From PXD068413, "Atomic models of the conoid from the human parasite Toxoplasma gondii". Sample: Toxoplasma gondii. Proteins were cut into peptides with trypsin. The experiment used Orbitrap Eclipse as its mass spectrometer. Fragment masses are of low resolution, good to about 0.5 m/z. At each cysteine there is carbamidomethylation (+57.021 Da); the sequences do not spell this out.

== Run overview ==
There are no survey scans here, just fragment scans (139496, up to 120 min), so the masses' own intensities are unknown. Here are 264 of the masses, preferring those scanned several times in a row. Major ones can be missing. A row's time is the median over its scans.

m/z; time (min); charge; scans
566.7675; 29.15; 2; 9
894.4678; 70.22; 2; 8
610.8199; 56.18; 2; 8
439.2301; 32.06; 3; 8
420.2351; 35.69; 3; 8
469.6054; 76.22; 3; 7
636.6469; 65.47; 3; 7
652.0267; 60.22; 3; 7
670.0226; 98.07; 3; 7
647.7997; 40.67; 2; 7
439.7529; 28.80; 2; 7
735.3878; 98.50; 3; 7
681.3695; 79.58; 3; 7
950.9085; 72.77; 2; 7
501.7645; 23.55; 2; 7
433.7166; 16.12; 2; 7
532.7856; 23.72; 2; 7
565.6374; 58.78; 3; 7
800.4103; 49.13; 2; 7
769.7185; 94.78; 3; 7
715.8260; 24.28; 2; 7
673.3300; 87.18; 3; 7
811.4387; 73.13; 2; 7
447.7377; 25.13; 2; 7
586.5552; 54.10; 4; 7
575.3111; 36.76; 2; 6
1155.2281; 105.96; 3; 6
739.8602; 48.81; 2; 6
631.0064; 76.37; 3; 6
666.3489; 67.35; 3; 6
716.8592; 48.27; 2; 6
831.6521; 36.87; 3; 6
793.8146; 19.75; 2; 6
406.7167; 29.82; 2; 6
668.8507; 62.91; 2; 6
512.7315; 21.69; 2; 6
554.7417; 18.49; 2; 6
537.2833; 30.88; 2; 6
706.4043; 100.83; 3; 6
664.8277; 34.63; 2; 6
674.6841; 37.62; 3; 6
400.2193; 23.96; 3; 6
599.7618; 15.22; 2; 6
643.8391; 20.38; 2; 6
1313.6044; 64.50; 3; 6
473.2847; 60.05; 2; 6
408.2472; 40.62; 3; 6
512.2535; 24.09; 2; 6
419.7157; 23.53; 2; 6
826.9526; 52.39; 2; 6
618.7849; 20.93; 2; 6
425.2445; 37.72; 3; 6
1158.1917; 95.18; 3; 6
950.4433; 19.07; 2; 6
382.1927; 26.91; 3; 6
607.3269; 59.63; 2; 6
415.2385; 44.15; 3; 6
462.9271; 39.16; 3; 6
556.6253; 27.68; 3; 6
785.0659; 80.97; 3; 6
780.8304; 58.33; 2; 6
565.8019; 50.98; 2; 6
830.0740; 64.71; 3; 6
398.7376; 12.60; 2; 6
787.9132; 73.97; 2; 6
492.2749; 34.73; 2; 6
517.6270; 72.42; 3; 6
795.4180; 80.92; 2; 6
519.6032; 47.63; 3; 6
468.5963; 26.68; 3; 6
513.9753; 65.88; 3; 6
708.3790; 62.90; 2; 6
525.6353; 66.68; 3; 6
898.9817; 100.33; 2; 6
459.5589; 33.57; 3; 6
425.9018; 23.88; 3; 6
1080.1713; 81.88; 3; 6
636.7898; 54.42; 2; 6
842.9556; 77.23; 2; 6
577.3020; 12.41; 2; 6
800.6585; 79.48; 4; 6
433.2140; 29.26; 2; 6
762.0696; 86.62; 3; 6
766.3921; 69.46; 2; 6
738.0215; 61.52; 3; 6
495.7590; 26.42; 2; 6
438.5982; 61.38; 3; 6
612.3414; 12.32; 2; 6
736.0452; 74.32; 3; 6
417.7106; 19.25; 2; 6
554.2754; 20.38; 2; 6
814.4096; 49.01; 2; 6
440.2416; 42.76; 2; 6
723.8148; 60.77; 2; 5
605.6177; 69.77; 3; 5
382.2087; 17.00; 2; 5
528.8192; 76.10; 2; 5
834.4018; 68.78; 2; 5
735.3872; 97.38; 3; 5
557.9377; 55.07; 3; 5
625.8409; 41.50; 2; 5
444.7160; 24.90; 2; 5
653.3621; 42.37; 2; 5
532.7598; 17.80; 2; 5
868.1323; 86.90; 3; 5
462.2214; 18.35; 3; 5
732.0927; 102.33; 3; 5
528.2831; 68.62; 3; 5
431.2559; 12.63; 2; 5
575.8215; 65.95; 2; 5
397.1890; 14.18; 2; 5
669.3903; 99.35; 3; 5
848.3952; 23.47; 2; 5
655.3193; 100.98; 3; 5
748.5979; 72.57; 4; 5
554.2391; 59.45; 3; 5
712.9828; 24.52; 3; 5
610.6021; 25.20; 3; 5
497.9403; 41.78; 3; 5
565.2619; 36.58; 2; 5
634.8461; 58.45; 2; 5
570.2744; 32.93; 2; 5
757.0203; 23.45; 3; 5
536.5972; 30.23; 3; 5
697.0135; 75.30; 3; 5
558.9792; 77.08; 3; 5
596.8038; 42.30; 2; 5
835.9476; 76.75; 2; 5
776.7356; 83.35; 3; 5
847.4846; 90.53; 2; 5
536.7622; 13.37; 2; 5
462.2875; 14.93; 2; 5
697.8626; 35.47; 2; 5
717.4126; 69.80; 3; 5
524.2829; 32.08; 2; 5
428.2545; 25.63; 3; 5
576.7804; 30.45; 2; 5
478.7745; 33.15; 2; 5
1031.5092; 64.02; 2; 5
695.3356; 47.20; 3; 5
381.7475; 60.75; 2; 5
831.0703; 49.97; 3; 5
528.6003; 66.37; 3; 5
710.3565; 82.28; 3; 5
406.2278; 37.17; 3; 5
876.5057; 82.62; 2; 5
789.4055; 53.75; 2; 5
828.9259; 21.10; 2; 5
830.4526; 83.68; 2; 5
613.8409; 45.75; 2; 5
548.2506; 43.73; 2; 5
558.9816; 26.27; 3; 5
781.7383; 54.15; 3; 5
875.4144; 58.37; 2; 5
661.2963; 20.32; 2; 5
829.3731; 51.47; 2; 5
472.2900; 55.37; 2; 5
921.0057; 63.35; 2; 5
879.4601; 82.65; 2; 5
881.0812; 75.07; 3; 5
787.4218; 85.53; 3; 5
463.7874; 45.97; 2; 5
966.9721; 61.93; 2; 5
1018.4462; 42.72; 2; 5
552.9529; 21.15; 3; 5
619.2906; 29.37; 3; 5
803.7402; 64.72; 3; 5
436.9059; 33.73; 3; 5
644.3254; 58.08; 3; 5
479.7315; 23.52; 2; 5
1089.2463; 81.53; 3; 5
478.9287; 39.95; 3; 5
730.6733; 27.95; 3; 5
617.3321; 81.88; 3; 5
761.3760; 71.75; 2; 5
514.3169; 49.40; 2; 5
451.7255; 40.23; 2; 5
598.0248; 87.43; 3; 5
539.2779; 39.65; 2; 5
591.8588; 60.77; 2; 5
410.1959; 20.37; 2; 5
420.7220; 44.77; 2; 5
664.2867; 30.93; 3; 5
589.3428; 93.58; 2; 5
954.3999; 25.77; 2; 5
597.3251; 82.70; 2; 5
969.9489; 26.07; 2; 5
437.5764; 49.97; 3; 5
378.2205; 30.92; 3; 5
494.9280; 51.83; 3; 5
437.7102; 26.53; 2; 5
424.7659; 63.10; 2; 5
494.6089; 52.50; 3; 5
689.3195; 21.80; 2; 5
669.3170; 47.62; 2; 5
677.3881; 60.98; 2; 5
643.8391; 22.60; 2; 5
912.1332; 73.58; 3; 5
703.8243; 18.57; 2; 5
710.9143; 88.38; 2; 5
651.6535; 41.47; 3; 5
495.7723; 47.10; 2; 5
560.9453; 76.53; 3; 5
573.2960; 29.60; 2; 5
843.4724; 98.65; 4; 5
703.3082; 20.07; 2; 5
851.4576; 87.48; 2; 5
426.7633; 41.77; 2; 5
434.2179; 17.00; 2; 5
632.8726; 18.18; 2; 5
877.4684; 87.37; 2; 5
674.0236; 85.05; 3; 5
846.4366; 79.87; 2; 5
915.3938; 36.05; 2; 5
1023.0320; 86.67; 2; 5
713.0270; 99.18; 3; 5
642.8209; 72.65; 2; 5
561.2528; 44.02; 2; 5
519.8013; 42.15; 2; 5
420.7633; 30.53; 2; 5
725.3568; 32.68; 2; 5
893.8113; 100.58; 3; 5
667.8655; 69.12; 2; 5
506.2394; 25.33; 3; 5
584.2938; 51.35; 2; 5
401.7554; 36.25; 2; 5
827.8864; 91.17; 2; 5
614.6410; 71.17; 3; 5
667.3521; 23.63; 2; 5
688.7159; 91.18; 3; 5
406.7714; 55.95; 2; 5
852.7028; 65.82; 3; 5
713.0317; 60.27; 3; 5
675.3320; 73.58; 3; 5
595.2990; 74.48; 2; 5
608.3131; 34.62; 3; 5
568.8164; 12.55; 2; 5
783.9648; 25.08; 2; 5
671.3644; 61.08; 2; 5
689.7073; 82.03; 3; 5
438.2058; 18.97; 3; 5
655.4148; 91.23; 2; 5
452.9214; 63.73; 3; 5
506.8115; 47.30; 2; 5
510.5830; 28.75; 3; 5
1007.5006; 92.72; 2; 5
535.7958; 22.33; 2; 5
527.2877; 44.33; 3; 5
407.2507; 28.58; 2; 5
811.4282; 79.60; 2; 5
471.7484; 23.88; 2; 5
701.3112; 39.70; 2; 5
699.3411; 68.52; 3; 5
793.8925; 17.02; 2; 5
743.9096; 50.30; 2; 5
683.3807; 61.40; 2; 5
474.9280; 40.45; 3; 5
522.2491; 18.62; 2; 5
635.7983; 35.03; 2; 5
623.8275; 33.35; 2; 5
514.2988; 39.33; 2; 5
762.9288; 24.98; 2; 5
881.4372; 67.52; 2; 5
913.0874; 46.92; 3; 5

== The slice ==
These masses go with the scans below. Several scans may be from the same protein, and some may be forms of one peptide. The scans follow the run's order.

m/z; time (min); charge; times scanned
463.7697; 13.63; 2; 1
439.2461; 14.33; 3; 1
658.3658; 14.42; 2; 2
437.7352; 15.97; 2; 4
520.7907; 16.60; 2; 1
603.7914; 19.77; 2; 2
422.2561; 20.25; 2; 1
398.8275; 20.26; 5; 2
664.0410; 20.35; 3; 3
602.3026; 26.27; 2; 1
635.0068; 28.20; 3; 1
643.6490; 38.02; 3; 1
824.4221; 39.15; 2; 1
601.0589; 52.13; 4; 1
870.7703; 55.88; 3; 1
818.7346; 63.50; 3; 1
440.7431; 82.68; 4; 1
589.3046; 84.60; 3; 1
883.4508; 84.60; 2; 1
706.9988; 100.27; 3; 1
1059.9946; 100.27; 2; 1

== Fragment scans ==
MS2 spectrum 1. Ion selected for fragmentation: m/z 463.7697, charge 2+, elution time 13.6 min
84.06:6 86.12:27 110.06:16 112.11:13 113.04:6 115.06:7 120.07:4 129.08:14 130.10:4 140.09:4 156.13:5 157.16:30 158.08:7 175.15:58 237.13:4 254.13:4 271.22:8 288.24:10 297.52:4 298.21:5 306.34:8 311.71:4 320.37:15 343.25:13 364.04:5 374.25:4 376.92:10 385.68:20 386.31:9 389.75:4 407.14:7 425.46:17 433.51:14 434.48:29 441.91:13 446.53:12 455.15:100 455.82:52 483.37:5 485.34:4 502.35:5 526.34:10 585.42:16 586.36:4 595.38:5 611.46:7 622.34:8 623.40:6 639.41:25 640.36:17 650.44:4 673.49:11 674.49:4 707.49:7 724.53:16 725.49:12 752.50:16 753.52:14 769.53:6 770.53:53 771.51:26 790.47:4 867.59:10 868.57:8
Match: RPFTHIR
Confidence in the match: 0.99
Other contenders: none close
Source protein: RNA helicase-1 (TGME49_210370, A0A125YV61)
Assigned peaks:
* 86.12 = immonium L/I
* 110.06 = immonium H
* 120.07 = immonium F
* 129.08 = a1
* 157.16 = y1-H2O
* 175.15 = y1
* 237.13 = b2-NH3
* 254.13 = b2
* 271.22 = y2-NH3
* 288.24 = y2
* 320.37 = b5++
* 376.92 = b6++ or y6-H2O++
* 425.46 = y3
* 455.15 = prec-H2O++
* 485.34 = b4-NH3
* 502.35 = b4
* 526.34 = y4
* 611.46 = a5
* 622.34 = b5-NH3
* 639.41 = b5
* 673.49 = y5
* 674.49 = y5 isotope
* 724.53 = a6
* 752.50 = b6
* 770.53 = y6
* 771.51 = y6 isotope

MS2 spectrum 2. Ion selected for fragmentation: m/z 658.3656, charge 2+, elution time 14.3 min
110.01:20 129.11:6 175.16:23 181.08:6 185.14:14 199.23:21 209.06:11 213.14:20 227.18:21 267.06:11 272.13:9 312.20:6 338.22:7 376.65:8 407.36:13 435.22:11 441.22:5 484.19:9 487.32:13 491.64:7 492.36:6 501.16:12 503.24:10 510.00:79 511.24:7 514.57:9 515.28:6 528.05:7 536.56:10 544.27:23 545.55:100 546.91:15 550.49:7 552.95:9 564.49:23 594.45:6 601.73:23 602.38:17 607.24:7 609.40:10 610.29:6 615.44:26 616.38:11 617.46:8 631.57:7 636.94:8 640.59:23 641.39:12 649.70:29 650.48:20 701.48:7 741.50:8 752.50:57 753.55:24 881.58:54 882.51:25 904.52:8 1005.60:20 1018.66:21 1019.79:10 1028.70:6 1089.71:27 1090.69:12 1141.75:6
Match: LLAHEHQQALR
Confidence in the match: 0.99
Other contenders: none close
Source protein: ER membrane protein complex subunit 7 beta-sandwich domain-containing protein (TGME49_243390, S8F3U7)
Assigned peaks:
* 110.01 = immonium H
* 175.16 = y1
* 199.23 = a2
* 209.06 = b2-H2O
* 227.18 = b2
* 407.36 = a4
* 435.22 = b4
* 487.32 = y4
* 510.00 = y8++
* 545.55 = y9++
* 564.49 = b5
* 615.44 = y5
* 616.38 = y5 isotope
* 649.70 = prec-H2O++
* 701.48 = b6
* 752.50 = y6
* 753.55 = y6 isotope
* 881.58 = y7
* 882.51 = y7 isotope
* 1018.66 = y8
* 1019.79 = y8 isotope
* 1028.70 = b9
* 1089.71 = y9
* 1090.69 = y9 isotope
* 1141.75 = b10

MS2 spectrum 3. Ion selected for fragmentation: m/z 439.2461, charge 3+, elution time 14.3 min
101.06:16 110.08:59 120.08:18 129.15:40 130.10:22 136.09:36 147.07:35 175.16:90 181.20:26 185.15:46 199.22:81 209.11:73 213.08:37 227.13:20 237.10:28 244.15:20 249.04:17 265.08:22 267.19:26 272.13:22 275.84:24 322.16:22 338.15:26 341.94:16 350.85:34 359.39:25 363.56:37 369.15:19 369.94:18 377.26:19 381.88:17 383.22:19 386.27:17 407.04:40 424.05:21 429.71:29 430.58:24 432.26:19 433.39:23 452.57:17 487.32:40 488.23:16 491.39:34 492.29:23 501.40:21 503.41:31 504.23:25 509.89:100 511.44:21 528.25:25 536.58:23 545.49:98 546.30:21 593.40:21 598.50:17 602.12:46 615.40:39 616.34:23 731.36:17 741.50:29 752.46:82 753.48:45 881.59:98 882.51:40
Same neutral mass as scan 2, in a different charge state and at about the same time. Shared peaks include that scan's b2, y1, y4, y5, y6, y7, y8++ and y9++.
Match: LLAHEHQQALR
Confidence in the match: 0.99
Other contenders: none close
Source protein: ER membrane protein complex subunit 7 beta-sandwich domain-containing protein (TGME49_243390, S8F3U7)
Assigned peaks:
* 110.08 = immonium H
* 175.16 = y1
* 199.22 = a2
* 227.13 = b2
* 244.15 = y4++
* 359.39 = y3
* 433.39 = prec-H2O+++
* 487.32 = y4
* 488.23 = y4 isotope
* 509.89 = y8++
* 545.49 = y9++
* 602.12 = y10++
* 615.40 = y5
* 752.46 = y6
* 753.48 = y6 isotope
* 881.59 = y7
* 882.51 = y7 isotope

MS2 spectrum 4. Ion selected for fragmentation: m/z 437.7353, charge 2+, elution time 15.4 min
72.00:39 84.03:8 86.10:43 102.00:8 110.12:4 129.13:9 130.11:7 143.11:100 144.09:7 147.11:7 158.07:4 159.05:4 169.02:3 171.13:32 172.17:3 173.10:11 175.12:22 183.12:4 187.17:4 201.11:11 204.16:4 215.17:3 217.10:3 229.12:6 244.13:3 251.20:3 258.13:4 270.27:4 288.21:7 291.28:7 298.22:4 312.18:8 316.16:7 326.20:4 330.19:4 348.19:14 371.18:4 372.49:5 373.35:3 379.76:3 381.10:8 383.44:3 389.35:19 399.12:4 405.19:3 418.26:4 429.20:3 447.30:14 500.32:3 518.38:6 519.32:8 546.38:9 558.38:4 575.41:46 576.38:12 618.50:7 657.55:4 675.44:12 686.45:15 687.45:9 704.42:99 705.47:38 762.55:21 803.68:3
Match: AVEGETLR
Confidence in the match: 0.99
Other contenders: none close
Source protein: RNA helicase-1 (TGME49_210370, A0A125YV61)
Assigned peaks:
* 72.00 = immonium V
* 86.10 = immonium L/I
* 143.11 = a2
* 171.13 = b2
* 175.12 = y1
* 270.27 = y2-H2O
* 288.21 = y2
* 389.35 = y3
* 500.32 = y4-H2O
* 518.38 = y4
* 558.38 = y5-NH3
* 575.41 = y5
* 576.38 = y5 isotope
* 686.45 = y6-H2O
* 704.42 = y6
* 705.47 = y6 isotope

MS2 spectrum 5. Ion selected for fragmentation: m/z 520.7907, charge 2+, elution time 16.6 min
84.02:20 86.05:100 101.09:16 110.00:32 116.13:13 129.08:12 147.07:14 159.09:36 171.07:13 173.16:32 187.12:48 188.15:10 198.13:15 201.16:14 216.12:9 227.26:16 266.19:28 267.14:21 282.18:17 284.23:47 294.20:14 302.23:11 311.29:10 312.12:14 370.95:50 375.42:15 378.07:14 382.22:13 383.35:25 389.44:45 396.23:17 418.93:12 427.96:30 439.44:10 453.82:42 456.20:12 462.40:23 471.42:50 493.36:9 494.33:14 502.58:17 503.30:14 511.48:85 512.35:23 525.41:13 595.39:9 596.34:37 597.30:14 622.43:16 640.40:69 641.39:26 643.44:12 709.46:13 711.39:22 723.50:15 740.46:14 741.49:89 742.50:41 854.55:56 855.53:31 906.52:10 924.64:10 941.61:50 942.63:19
Match: VSLTEQVHK
Confidence in the match: 0.99
Other contenders: none close
Source protein: RNA helicase-1 (TGME49_210370, A0A125YV61)
Assigned peaks:
* 86.05 = immonium L/I
* 110.00 = immonium H
* 147.07 = y1
* 159.09 = a2
* 187.12 = b2
* 266.19 = y2-H2O
* 282.18 = b3-H2O
* 284.23 = y2
* 383.35 = y3
* 427.96 = y7++
* 471.42 = y8++
* 494.33 = y4-NH3
* 511.48 = y4
* 622.43 = y5-H2O
* 640.40 = y5
* 723.50 = y6-H2O
* 740.46 = b7-NH3
* 741.49 = y6
* 742.50 = y6 isotope
* 854.55 = y7
* 855.53 = y7 isotope
* 941.61 = y8
* 942.63 = y8 isotope

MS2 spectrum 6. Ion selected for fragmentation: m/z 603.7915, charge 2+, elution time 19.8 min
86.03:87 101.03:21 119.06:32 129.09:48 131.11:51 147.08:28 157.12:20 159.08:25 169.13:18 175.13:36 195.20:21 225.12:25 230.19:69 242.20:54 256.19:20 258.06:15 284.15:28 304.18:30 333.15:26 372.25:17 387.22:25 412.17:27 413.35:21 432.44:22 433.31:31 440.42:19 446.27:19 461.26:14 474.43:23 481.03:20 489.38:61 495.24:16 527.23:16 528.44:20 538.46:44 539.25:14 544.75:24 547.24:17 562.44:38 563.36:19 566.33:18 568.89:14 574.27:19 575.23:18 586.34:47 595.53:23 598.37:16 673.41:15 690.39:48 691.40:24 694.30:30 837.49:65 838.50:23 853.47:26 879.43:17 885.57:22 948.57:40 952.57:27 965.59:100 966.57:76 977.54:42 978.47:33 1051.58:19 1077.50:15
Match: LQQFQEEER
Confidence in the match: 0.99
Other contenders: none close
Source protein: ER membrane protein complex subunit 7 beta-sandwich domain-containing protein (TGME49_243390, S8F3U7)
Assigned peaks:
* 157.12 = y1-H2O
* 175.13 = y1
* 225.12 = b2-NH3
* 242.20 = b2
* 304.18 = y2
* 433.31 = y3
* 547.24 = y8++
* 562.44 = y4
* 563.36 = y4 isotope
* 673.41 = y5-NH3
* 690.39 = y5
* 691.40 = y5 isotope
* 837.49 = y6
* 838.50 = y6 isotope
* 885.57 = b7-H2O
* 965.59 = y7
* 966.57 = y7 isotope

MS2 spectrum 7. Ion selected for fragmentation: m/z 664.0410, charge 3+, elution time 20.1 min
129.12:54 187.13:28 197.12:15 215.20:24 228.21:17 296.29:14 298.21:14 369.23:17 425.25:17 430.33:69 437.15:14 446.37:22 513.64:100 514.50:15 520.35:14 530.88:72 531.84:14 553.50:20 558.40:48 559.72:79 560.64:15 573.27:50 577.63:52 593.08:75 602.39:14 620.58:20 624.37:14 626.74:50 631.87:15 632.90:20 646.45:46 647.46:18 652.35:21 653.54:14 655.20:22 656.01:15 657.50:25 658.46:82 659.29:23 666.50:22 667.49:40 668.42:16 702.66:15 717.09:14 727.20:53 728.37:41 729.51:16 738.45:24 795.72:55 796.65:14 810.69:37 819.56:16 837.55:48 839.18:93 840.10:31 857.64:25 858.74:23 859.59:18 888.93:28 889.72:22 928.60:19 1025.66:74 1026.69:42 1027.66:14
Match: LTVSHEAVKPAEAVKPASR
Confidence in the match: 0.99
Other contenders: none close
Source protein: ER membrane protein complex subunit 7 beta-sandwich domain-containing protein (TGME49_243390, S8F3U7)
Assigned peaks:
* 187.13 = a2
* 197.12 = b2-H2O
* 215.20 = b2
* 296.29 = b3-H2O
* 430.33 = y4
* 513.64 = y10++
* 520.35 = b5-H2O
* 530.88 = y15+++
* 558.40 = y5
* 559.72 = y16+++
* 577.63 = y11++
* 593.08 = y17+++
* 626.74 = y18+++ or y12++
* 631.87 = b12++
* 657.50 = y6
* 667.49 = b13++ or b6
* 717.09 = b14++
* 727.20 = y14++
* 738.45 = b7
* 795.72 = y15++
* 819.56 = b8-H2O
* 837.55 = b8
* 839.18 = y16++
* 857.64 = y8
* 928.60 = y9
* 1025.66 = y10
* 1026.69 = y10 isotope

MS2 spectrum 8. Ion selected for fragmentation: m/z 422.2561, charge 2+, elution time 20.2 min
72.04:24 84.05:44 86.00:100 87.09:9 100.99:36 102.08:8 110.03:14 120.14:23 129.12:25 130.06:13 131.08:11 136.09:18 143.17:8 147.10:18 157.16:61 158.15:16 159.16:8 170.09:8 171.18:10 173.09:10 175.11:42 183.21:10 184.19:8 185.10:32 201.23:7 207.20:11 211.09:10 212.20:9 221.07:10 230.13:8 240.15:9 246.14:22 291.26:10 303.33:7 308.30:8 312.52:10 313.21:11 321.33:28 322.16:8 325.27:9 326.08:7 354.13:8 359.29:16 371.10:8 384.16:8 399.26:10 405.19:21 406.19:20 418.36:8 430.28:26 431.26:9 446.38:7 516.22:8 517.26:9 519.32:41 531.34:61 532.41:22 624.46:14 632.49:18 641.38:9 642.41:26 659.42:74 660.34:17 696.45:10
Match: ALQTALAR
Confidence in the match: 0.99
Other contenders: none close
Source protein: Phospholipase D active site domain-containing protein (TGME49_309940, S8GCW7)
Assigned peaks:
* 86.00 = immonium L/I
* 157.16 = a2
* 175.11 = y1
* 185.10 = b2
* 246.14 = y2
* 313.21 = b3
* 359.29 = y3
* 430.28 = y4
* 431.26 = y4 isotope
* 531.34 = y5
* 532.41 = y5 isotope
* 641.38 = y6-H2O or a7
* 642.41 = y6-NH3
* 659.42 = y6
* 660.34 = y6 isotope

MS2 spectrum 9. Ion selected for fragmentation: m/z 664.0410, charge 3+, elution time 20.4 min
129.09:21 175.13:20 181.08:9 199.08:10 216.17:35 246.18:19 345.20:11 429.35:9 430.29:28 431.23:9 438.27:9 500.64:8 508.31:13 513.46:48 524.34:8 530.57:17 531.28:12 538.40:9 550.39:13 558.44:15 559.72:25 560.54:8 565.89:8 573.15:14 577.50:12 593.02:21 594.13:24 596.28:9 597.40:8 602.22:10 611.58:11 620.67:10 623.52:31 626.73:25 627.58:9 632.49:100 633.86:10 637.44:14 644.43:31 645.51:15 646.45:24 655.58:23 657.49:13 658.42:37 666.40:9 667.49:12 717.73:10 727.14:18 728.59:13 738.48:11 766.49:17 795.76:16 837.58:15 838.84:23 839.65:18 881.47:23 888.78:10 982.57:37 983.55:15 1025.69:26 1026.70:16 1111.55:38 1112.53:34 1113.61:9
The same precursor as scan 7 and at about the same time. Recurring here: scan 7's y6, y10, y10++, y11++, y14++, y15++, y16++ and y17+++.
Match: LTVSHEAVKPAEAVKPASR
Confidence in the match: 0.99
Other contenders: none close
Source protein: ER membrane protein complex subunit 7 beta-sandwich domain-containing protein (TGME49_243390, S8F3U7)
Assigned peaks:
* 175.13 = y1
* 429.35 = y8++
* 430.29 = y4
* 431.23 = y4 isotope
* 513.46 = y10++
* 538.40 = b5
* 558.44 = y5
* 577.50 = y11++
* 593.02 = y17+++
* 626.73 = y18+++ or y12++
* 657.49 = y6
* 658.42 = prec-H2O+++
* 667.49 = b6 or b13++
* 727.14 = y14++
* 728.59 = y7
* 738.48 = b7
* 795.76 = y15++
* 837.58 = b8
* 838.84 = y16++
* 888.78 = y17++
* 1025.69 = y10
* 1026.70 = y10 isotope

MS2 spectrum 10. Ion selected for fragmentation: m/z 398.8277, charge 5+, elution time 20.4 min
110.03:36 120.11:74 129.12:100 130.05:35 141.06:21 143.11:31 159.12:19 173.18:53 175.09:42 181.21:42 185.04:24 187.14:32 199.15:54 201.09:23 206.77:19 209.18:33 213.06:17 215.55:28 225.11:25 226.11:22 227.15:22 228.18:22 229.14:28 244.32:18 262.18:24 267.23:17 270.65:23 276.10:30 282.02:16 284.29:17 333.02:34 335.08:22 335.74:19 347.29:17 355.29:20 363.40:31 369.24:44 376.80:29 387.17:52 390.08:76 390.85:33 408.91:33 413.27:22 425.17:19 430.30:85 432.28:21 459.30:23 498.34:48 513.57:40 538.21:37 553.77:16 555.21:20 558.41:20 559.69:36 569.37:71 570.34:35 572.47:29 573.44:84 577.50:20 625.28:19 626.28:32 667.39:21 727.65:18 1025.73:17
The same neutral mass as scan 7, at another charge and at about the same time. Shared peaks include that scan's y4, y10++, y11++ and y16+++.
Match: LTVSHEAVKPAEAVKPASR
Confidence in the match: 0.99
Other contenders: none close
Source protein: ER membrane protein complex subunit 7 beta-sandwich domain-containing protein (TGME49_243390, S8F3U7)
Assigned peaks:
* 110.03 = immonium H
* 175.09 = y1
* 187.14 = a2
* 215.55 = y4++
* 262.18 = y2
* 333.02 = y3
* 430.30 = y4
* 513.57 = y10++
* 538.21 = b5
* 558.41 = y5 or b11-H2O++
* 559.69 = y16+++
* 577.50 = y11++
* 667.39 = b6 or b13++

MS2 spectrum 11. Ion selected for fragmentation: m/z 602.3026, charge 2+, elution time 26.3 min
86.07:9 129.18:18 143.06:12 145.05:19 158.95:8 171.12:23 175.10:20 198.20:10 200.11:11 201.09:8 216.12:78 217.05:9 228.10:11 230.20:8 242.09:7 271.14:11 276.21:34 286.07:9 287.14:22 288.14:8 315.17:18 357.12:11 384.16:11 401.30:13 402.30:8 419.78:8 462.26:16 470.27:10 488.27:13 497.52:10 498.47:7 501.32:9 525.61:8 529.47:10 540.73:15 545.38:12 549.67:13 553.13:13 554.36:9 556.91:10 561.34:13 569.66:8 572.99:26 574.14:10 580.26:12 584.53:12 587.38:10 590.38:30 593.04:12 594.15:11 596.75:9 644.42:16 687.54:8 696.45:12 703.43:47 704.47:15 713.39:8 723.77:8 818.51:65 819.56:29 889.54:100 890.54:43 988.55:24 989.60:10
Match: SGAVADLQADTR
Confidence in the match: 0.99
Other contenders: none close
Source protein: Phospholipase D active site domain-containing protein (TGME49_309940, S8GCW7)
Assigned peaks:
* 86.07 = immonium L/I
* 145.05 = b2
* 175.10 = y1
* 198.20 = b3-H2O
* 216.12 = b3
* 276.21 = y2
* 287.14 = a4
* 315.17 = b4
* 462.26 = y4
* 501.32 = b6
* 590.38 = y5
* 703.43 = y6
* 704.47 = y6 isotope
* 818.51 = y7
* 819.56 = y7 isotope
* 889.54 = y8
* 890.54 = y8 isotope
* 988.55 = y9
* 989.60 = y9 isotope

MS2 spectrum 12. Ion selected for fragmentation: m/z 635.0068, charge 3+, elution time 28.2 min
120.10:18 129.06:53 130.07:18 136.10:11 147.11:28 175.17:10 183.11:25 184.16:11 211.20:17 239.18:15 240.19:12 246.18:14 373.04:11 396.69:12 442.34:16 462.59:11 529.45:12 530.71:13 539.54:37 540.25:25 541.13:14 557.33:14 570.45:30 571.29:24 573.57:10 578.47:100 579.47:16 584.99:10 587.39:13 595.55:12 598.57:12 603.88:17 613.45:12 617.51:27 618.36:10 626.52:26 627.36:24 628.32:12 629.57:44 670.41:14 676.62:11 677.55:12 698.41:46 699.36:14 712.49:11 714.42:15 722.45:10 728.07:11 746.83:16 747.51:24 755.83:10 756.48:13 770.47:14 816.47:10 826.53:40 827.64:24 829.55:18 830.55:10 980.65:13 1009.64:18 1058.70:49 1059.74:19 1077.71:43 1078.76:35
Match: VRDAQQKPGSDAVASFVK
Confidence in the match: 0.99
Other contenders: none close
Source protein: RNA helicase-1 (TGME49_210370, A0A125YV61)
Assigned peaks:
* 120.10 = immonium F
* 129.06 = b2++ or y1-H2O
* 147.11 = y1
* 239.18 = b2-NH3
* 246.18 = y2
* 442.34 = b4
* 462.59 = y9++ or b8++
* 539.54 = y11++
* 570.45 = b5
* 698.41 = b6
* 699.36 = b6 isotope
* 712.49 = b14++
* 755.83 = b15++
* 826.53 = b7
* 827.64 = b7 isotope
* 829.55 = b16++
* 980.65 = y10 or b9
* 1077.71 = y11
* 1078.76 = y11 isotope

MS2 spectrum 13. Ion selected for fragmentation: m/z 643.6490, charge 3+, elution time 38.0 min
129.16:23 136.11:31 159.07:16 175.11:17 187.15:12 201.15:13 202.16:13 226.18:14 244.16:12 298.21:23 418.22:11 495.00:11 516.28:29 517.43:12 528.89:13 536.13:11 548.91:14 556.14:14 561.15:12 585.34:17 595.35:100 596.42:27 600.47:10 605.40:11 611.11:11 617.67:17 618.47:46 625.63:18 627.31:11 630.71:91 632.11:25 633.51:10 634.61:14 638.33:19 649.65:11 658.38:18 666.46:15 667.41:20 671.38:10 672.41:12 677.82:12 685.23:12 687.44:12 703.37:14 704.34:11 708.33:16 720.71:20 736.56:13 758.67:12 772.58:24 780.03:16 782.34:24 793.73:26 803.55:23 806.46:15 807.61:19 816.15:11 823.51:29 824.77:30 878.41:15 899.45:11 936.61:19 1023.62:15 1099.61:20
Match: LSNSSSSGDASLDIPSHVR
Confidence in the match: 0.99
Other contenders: none close
Source protein: Phospholipase D active site domain-containing protein (TGME49_309940, S8GCW7)
Assigned peaks:
* 175.11 = y1
* 201.15 = b2
* 298.21 = b3-NH3 or y5++
* 418.22 = b9++
* 595.35 = y5
* 596.42 = y5 isotope
* 605.40 = y11++
* 703.37 = b8-NH3
* 708.33 = y6
* 806.46 = y7-NH3
* 823.51 = y7
* 936.61 = y8
* 1023.62 = y9

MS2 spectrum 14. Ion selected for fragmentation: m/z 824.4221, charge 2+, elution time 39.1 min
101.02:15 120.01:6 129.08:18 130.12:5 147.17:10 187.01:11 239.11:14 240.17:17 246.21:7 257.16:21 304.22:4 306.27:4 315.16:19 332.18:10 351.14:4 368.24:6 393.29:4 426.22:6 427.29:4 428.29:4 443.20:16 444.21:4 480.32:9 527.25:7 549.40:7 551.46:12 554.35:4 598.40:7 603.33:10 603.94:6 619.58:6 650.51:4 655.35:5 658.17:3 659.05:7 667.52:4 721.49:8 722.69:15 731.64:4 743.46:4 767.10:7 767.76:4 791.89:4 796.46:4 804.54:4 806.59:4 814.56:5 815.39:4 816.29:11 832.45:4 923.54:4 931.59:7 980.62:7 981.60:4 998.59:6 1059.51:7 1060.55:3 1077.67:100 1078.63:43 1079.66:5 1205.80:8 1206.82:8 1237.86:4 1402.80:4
Against scan 12, this peptide measures about 255.17 Da lighter. The peaks in common include scan 12's y1, y2 and y11. Shifted by that mass: that scan's b4 to 187.01 (b2 here), b5 to 315.16 (b3 here), b6 to 443.20 (b4 here).
Match: DAQQKPGSDAVASFVK
Confidence in the match: 0.99
Other contenders: none close
Source protein: RNA helicase-1 (TGME49_210370, A0A125YV61)
Assigned peaks:
* 120.01 = immonium F
* 129.08 = y1-H2O
* 147.17 = y1
* 187.01 = b2
* 246.21 = y2
* 315.16 = b3
* 393.29 = y3
* 426.22 = b4-NH3
* 443.20 = b4
* 444.21 = b4 isotope
* 480.32 = y4
* 551.46 = y5
* 554.35 = b5-NH3
* 603.33 = y12++
* 667.52 = y13++
* 721.49 = y7
* 722.69 = y14-H2O++
* 731.64 = y14++
* 767.10 = y15++
* 816.29 = prec-NH3++
* 923.54 = y9
* 998.59 = b10
* 1059.51 = y11-H2O
* 1077.67 = y11
* 1078.63 = y11 isotope
* 1205.80 = y12
* 1402.80 = b14

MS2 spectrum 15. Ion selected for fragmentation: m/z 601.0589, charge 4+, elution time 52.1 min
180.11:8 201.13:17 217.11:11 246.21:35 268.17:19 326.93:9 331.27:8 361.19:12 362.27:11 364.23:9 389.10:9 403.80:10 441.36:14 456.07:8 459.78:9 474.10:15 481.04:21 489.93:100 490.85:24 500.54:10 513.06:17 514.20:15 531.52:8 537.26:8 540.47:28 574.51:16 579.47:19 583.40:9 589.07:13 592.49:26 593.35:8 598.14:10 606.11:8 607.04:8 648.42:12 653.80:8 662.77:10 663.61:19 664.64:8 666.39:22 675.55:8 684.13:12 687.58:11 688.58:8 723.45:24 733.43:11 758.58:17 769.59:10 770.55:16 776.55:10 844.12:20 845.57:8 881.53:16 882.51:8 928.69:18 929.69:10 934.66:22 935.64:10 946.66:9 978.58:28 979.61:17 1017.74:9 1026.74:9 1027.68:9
Match: EVLLHIASTAATDTPGTGPAHDAR
Confidence in the match: 0.99
Other contenders: none close
Source protein: RNA helicase-1 (TGME49_210370, A0A125YV61)
Assigned peaks:
* 201.13 = a2
* 246.21 = y2
* 361.19 = y3
* 441.36 = y9++
* 489.93 = y10++
* 540.47 = y11++
* 592.49 = b5
* 593.35 = b5 isotope
* 648.42 = y13++ or y6-H2O
* 666.39 = y6
* 684.13 = y14++
* 687.58 = b6-H2O or y21+++
* 723.45 = y7
* 758.58 = b7-H2O
* 776.55 = b7
* 845.57 = b8-H2O
* 881.53 = y9
* 882.51 = y9 isotope
* 946.66 = b9-H2O
* 978.58 = y10
* 979.61 = y10 isotope

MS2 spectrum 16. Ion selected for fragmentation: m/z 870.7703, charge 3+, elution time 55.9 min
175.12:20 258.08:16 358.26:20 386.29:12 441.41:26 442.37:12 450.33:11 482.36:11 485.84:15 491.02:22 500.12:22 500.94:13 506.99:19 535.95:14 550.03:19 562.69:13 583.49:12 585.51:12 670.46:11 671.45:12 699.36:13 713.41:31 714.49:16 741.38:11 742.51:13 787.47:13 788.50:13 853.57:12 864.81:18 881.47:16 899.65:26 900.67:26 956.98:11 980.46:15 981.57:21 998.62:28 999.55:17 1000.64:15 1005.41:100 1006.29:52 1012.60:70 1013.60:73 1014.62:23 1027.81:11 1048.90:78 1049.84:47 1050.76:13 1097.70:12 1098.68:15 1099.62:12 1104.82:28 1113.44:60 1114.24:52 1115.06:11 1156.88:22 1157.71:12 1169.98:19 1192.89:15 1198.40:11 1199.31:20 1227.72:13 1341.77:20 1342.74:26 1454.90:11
Match: GSAGLESPIAAELEEGEEKPSPEKR
Confidence in the match: 0.99
Other contenders: none close
Source protein: RNA helicase-1 (TGME49_210370, A0A125YV61)
Assigned peaks:
* 175.12 = y1
* 358.26 = a5
* 386.29 = b5
* 485.84 = y8++
* 670.46 = y18+++
* 699.36 = b8
* 713.41 = y6
* 714.49 = y6 isotope
* 742.51 = y20+++
* 956.98 = y17++
* 1005.41 = y18++
* 1048.90 = y19++
* 1113.44 = y20++
* 1169.98 = y21++
* 1198.40 = y22++
* 1454.90 = b15

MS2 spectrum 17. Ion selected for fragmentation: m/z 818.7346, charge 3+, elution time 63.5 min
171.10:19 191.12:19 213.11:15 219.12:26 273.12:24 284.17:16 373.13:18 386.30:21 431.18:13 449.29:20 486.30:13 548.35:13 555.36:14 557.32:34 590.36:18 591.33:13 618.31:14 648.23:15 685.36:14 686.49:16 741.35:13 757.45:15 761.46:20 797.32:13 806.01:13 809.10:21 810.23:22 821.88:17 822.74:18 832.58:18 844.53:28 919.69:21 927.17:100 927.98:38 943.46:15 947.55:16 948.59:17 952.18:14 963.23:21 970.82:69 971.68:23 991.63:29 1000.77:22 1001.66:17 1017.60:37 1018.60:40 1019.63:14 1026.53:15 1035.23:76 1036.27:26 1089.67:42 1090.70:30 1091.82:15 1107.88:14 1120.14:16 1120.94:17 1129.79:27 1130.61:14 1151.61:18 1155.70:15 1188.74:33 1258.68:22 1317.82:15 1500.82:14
Compared with scan 16, the neutral mass is about 156.11 Da lighter. The peaks in common include that scan's b5. Moved by the same mass, divided by the ion's charge: scan 16's y6 to 557.32 (y5 here), y18++ to 927.17 (y17++ here), y19++ to 970.82 (y18++ here), y20++ to 1035.23 (y19++ here), y22++ to 1120.14 (y21++ here).
Match: GSAGLESPIAAELEEGEEKPSPEK
Confidence in the match: 0.99
Other contenders: none close
Source protein: RNA helicase-1 (TGME49_210370, A0A125YV61)
Assigned peaks:
* 273.12 = b4
* 373.13 = y3
* 386.30 = b5
* 557.32 = y5
* 685.36 = y6
* 686.49 = y12++
* 821.88 = y15++
* 927.17 = y17++
* 943.46 = y8
* 970.82 = y18++
* 1000.77 = y9
* 1001.66 = y9 isotope
* 1035.23 = y19++
* 1120.14 = y21++
* 1129.79 = y10
* 1130.61 = y10 isotope
* 1155.70 = y22++
* 1258.68 = y11
* 1500.82 = y13

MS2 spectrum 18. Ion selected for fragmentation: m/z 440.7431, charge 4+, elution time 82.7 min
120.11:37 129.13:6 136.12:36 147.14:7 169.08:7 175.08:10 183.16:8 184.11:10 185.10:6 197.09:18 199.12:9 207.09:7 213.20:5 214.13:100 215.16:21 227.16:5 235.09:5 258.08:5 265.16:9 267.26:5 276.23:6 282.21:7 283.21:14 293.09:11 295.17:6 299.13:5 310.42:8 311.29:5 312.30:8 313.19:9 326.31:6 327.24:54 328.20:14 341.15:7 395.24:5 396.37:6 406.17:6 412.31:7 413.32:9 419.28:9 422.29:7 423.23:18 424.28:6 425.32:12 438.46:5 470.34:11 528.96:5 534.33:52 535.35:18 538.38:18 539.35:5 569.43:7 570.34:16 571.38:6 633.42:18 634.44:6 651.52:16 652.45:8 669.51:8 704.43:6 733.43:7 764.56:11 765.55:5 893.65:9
Match: RFDDVAYELLLLHR
Confidence in the match: 0.99
Other contenders: none close
Source protein: RNA helicase-1 (TGME49_210370, A0A125YV61)
Assigned peaks:
* 120.11 = immonium F
* 129.13 = a1
* 136.12 = immonium Y
* 175.08 = y1
* 213.20 = y3++
* 276.23 = a2
* 312.30 = y2
* 326.31 = y5++
* 419.28 = b3
* 425.32 = y3
* 528.96 = y8++
* 534.33 = b4
* 535.35 = b4 isotope
* 538.38 = y4
* 539.35 = y4 isotope
* 633.42 = b5
* 651.52 = y5
* 652.45 = y5 isotope
* 704.43 = b6
* 764.56 = y6
* 765.55 = y6 isotope
* 893.65 = y7

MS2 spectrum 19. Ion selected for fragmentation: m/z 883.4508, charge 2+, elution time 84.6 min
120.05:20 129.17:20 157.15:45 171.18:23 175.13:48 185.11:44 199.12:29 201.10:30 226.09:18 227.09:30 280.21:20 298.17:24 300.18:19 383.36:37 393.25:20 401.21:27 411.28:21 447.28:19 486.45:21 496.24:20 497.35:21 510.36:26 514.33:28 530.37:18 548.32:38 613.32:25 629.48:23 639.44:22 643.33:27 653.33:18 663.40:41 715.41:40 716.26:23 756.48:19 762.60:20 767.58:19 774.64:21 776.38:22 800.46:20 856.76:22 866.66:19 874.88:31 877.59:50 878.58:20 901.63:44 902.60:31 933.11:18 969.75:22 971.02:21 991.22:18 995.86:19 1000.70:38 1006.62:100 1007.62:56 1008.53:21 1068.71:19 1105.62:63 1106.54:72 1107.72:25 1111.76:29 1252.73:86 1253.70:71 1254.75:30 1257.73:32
Match: ALESLFVETLDTSNAR
Confidence in the match: 0.99
Other contenders: none close
Source protein: Phospholipase D active site domain-containing protein (TGME49_309940, S8GCW7)
Assigned peaks:
* 120.05 = immonium F
* 157.15 = a2
* 175.13 = y1
* 185.11 = b2
* 401.21 = b4
* 447.28 = y4
* 486.45 = a5
* 496.24 = b5-H2O
* 497.35 = b5-NH3
* 514.33 = b5
* 530.37 = y5-H2O
* 548.32 = y5
* 643.33 = b6-H2O
* 663.40 = y6
* 776.38 = y7
* 874.88 = prec-H2O++
* 877.59 = y8
* 878.58 = y8 isotope
* 1006.62 = y9
* 1007.62 = y9 isotope
* 1105.62 = y10
* 1252.73 = y11
* 1253.70 = y11 isotope

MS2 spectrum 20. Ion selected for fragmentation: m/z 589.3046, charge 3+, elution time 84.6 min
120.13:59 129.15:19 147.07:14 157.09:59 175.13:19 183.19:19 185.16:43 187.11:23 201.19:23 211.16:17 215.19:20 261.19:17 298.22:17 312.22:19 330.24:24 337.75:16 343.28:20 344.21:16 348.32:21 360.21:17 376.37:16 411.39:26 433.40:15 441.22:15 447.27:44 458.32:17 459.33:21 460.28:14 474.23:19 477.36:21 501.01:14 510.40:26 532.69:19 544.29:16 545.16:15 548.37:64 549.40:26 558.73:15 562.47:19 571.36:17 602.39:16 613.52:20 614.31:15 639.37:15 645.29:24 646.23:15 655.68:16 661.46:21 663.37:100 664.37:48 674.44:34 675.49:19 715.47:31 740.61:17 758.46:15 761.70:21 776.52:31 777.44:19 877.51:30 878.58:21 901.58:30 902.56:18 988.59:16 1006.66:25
The same neutral mass as scan 19, at another charge and at about the same time. Recurring here: that scan's b2, y1, y4, y5, y6, y7, y8 and y9.
Match: ALESLFVETLDTSNAR
Confidence in the match: 0.99
Other contenders: none close
Source protein: Phospholipase D active site domain-containing protein (TGME49_309940, S8GCW7)
Assigned peaks:
* 120.13 = immonium F
* 157.09 = y1-H2O or a2
* 175.13 = y1
* 185.16 = b2
* 343.28 = y3-NH3
* 360.21 = y3
* 447.27 = y4
* 548.37 = y5
* 549.40 = y5 isotope
* 661.46 = b6
* 663.37 = y6
* 664.37 = y6 isotope
* 674.44 = y12-H2O++
* 758.46 = y7-H2O
* 776.52 = y7
* 777.44 = y7 isotope
* 877.51 = y8
* 878.58 = y8 isotope
* 1006.66 = y9

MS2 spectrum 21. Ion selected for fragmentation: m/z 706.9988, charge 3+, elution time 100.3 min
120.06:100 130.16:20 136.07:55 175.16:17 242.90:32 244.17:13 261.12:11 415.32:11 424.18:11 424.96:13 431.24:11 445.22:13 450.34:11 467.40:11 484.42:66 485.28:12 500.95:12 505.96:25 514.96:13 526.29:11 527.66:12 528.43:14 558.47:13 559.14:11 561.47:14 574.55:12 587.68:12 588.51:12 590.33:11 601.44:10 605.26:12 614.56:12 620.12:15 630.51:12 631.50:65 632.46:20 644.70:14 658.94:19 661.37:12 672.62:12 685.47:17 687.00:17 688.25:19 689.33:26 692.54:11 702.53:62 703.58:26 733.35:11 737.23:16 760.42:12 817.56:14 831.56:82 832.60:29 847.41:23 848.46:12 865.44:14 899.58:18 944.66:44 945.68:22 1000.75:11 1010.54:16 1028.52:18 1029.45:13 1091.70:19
Match: CEGSGESASYFLEAFPVLR
Confidence in the match: 0.99
Other contenders: none close
Source protein: RNA helicase-1 (TGME49_210370, A0A125YV61)
Assigned peaks:
* 120.06 = immonium F
* 136.07 = immonium Y
* 175.16 = y1
* 242.90 = y4++
* 467.40 = y4-NH3
* 484.42 = y4
* 485.28 = y4 isotope
* 505.96 = b10-H2O++
* 514.96 = b10++
* 631.50 = y5
* 632.46 = y5 isotope
* 685.47 = y6-NH3
* 689.33 = b7-H2O
* 702.53 = y6
* 703.58 = y6 isotope
* 831.56 = y7
* 832.60 = y7 isotope
* 847.41 = b9-H2O
* 848.46 = b9-H2O isotope
* 865.44 = b9
* 944.66 = y8
* 945.68 = y8 isotope
* 1028.52 = b10
* 1029.45 = b10 isotope
* 1091.70 = y9

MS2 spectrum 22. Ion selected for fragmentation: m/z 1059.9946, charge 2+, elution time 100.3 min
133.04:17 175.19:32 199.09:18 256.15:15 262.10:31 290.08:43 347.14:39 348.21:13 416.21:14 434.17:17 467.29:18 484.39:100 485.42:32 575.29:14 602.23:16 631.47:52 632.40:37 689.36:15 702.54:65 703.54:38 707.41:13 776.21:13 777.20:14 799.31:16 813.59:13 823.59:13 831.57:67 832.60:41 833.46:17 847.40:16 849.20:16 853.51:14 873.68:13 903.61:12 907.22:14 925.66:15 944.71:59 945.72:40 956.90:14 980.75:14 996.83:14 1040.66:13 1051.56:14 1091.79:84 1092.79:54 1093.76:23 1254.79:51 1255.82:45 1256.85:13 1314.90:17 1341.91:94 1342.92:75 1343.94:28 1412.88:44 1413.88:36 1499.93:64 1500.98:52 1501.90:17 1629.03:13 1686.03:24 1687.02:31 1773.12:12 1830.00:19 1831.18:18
Same neutral mass as scan 21, in a different charge state and at about the same time. The peaks in common include scan 21's y1, y4, y5, y6, y7, y8 and y9.
Match: CEGSGESASYFLEAFPVLR
Confidence in the match: 0.99
Other contenders: none close
Source protein: RNA helicase-1 (TGME49_210370, A0A125YV61)
Assigned peaks:
* 133.04 = a1
* 175.19 = y1
* 262.10 = a2
* 290.08 = b2
* 347.14 = b3
* 416.21 = b4-H2O
* 434.17 = b4
* 484.39 = y4
* 485.42 = y4 isotope
* 602.23 = b6-H2O
* 631.47 = y5
* 689.36 = b7-H2O
* 702.54 = y6
* 703.54 = y6 isotope
* 707.41 = b7
* 813.59 = y7-H2O
* 831.57 = y7
* 832.60 = y7 isotope
* 847.40 = b9-H2O
* 944.71 = y8
* 945.72 = y8 isotope
* 1091.79 = y9
* 1092.79 = y9 isotope
* 1254.79 = y10
* 1255.82 = y10 isotope
* 1341.91 = y11
* 1342.92 = y11 isotope
* 1412.88 = y12
* 1413.88 = y12 isotope
* 1499.93 = y13
* 1500.98 = y13 isotope
* 1629.03 = y14
* 1686.03 = y15
* 1687.02 = y15 isotope
* 1773.12 = y16
* 1830.00 = y17
* 1831.18 = y17 isotope

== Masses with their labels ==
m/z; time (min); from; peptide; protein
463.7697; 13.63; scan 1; RPFTHIR; RNA helicase-1 (A0A125YV61)
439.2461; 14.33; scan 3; LLAHEHQQALR; ER membrane protein complex subunit 7 beta-sandwich domain-containing protein (S8F3U7)
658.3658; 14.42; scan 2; LLAHEHQQALR; ER membrane protein complex subunit 7 beta-sandwich domain-containing protein (S8F3U7)
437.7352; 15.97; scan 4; AVEGETLR; RNA helicase-1 (A0A125YV61)
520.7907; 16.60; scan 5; VSLTEQVHK; RNA helicase-1 (A0A125YV61)
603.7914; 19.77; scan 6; LQQFQEEER; ER membrane protein complex subunit 7 beta-sandwich domain-containing protein (S8F3U7)
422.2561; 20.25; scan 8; ALQTALAR; Phospholipase D active site domain-containing protein (S8GCW7)
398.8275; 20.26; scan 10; LTVSHEAVKPAEAVKPASR; ER membrane protein complex subunit 7 beta-sandwich domain-containing protein (S8F3U7)
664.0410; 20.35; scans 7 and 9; LTVSHEAVKPAEAVKPASR; ER membrane protein complex subunit 7 beta-sandwich domain-containing protein (S8F3U7)
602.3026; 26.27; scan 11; SGAVADLQADTR; Phospholipase D active site domain-containing protein (S8GCW7)
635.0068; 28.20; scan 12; VRDAQQKPGSDAVASFVK; RNA helicase-1 (A0A125YV61)
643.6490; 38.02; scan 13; LSNSSSSGDASLDIPSHVR; Phospholipase D active site domain-containing protein (S8GCW7)
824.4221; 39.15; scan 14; DAQQKPGSDAVASFVK; RNA helicase-1 (A0A125YV61)
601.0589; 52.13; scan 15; EVLLHIASTAATDTPGTGPAHDAR; RNA helicase-1 (A0A125YV61)
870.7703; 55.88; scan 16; GSAGLESPIAAELEEGEEKPSPEKR; RNA helicase-1 (A0A125YV61)
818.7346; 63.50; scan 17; GSAGLESPIAAELEEGEEKPSPEK; RNA helicase-1 (A0A125YV61)
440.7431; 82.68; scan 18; RFDDVAYELLLLHR; RNA helicase-1 (A0A125YV61)
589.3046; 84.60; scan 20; ALESLFVETLDTSNAR; Phospholipase D active site domain-containing protein (S8GCW7)
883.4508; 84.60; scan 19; ALESLFVETLDTSNAR; Phospholipase D active site domain-containing protein (S8GCW7)
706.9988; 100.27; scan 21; CEGSGESASYFLEAFPVLR; RNA helicase-1 (A0A125YV61)
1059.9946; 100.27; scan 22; CEGSGESASYFLEAFPVLR; RNA helicase-1 (A0A125YV61)

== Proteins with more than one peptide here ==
- Scans 1, 4, 5, 12, 14, 15, 16, 17, 18, 21 and 22: 10 peptides of RNA helicase-1 (TGME49_210370, A0A125YV61). These scans cover residues 100-106, 149-166, 227-245, 309-349, 393-417 and 437-450 of its 479 residues.
- Scans 2, 3, 6, 7, 9 and 10: 3 peptides of ER membrane protein complex subunit 7 beta-sandwich domain-containing protein (TGME49_243390, S8F3U7). These scans cover residues 169-187, 254-262 and 266-276 of its 337 residues.
- Scans 8, 11, 13, 19 and 20: 4 peptides of Phospholipase D active site domain-containing protein (TGME49_309940, S8GCW7). These scans cover residues 267-285, 647-662, 727-738 and 897-904 of its 1186 residues.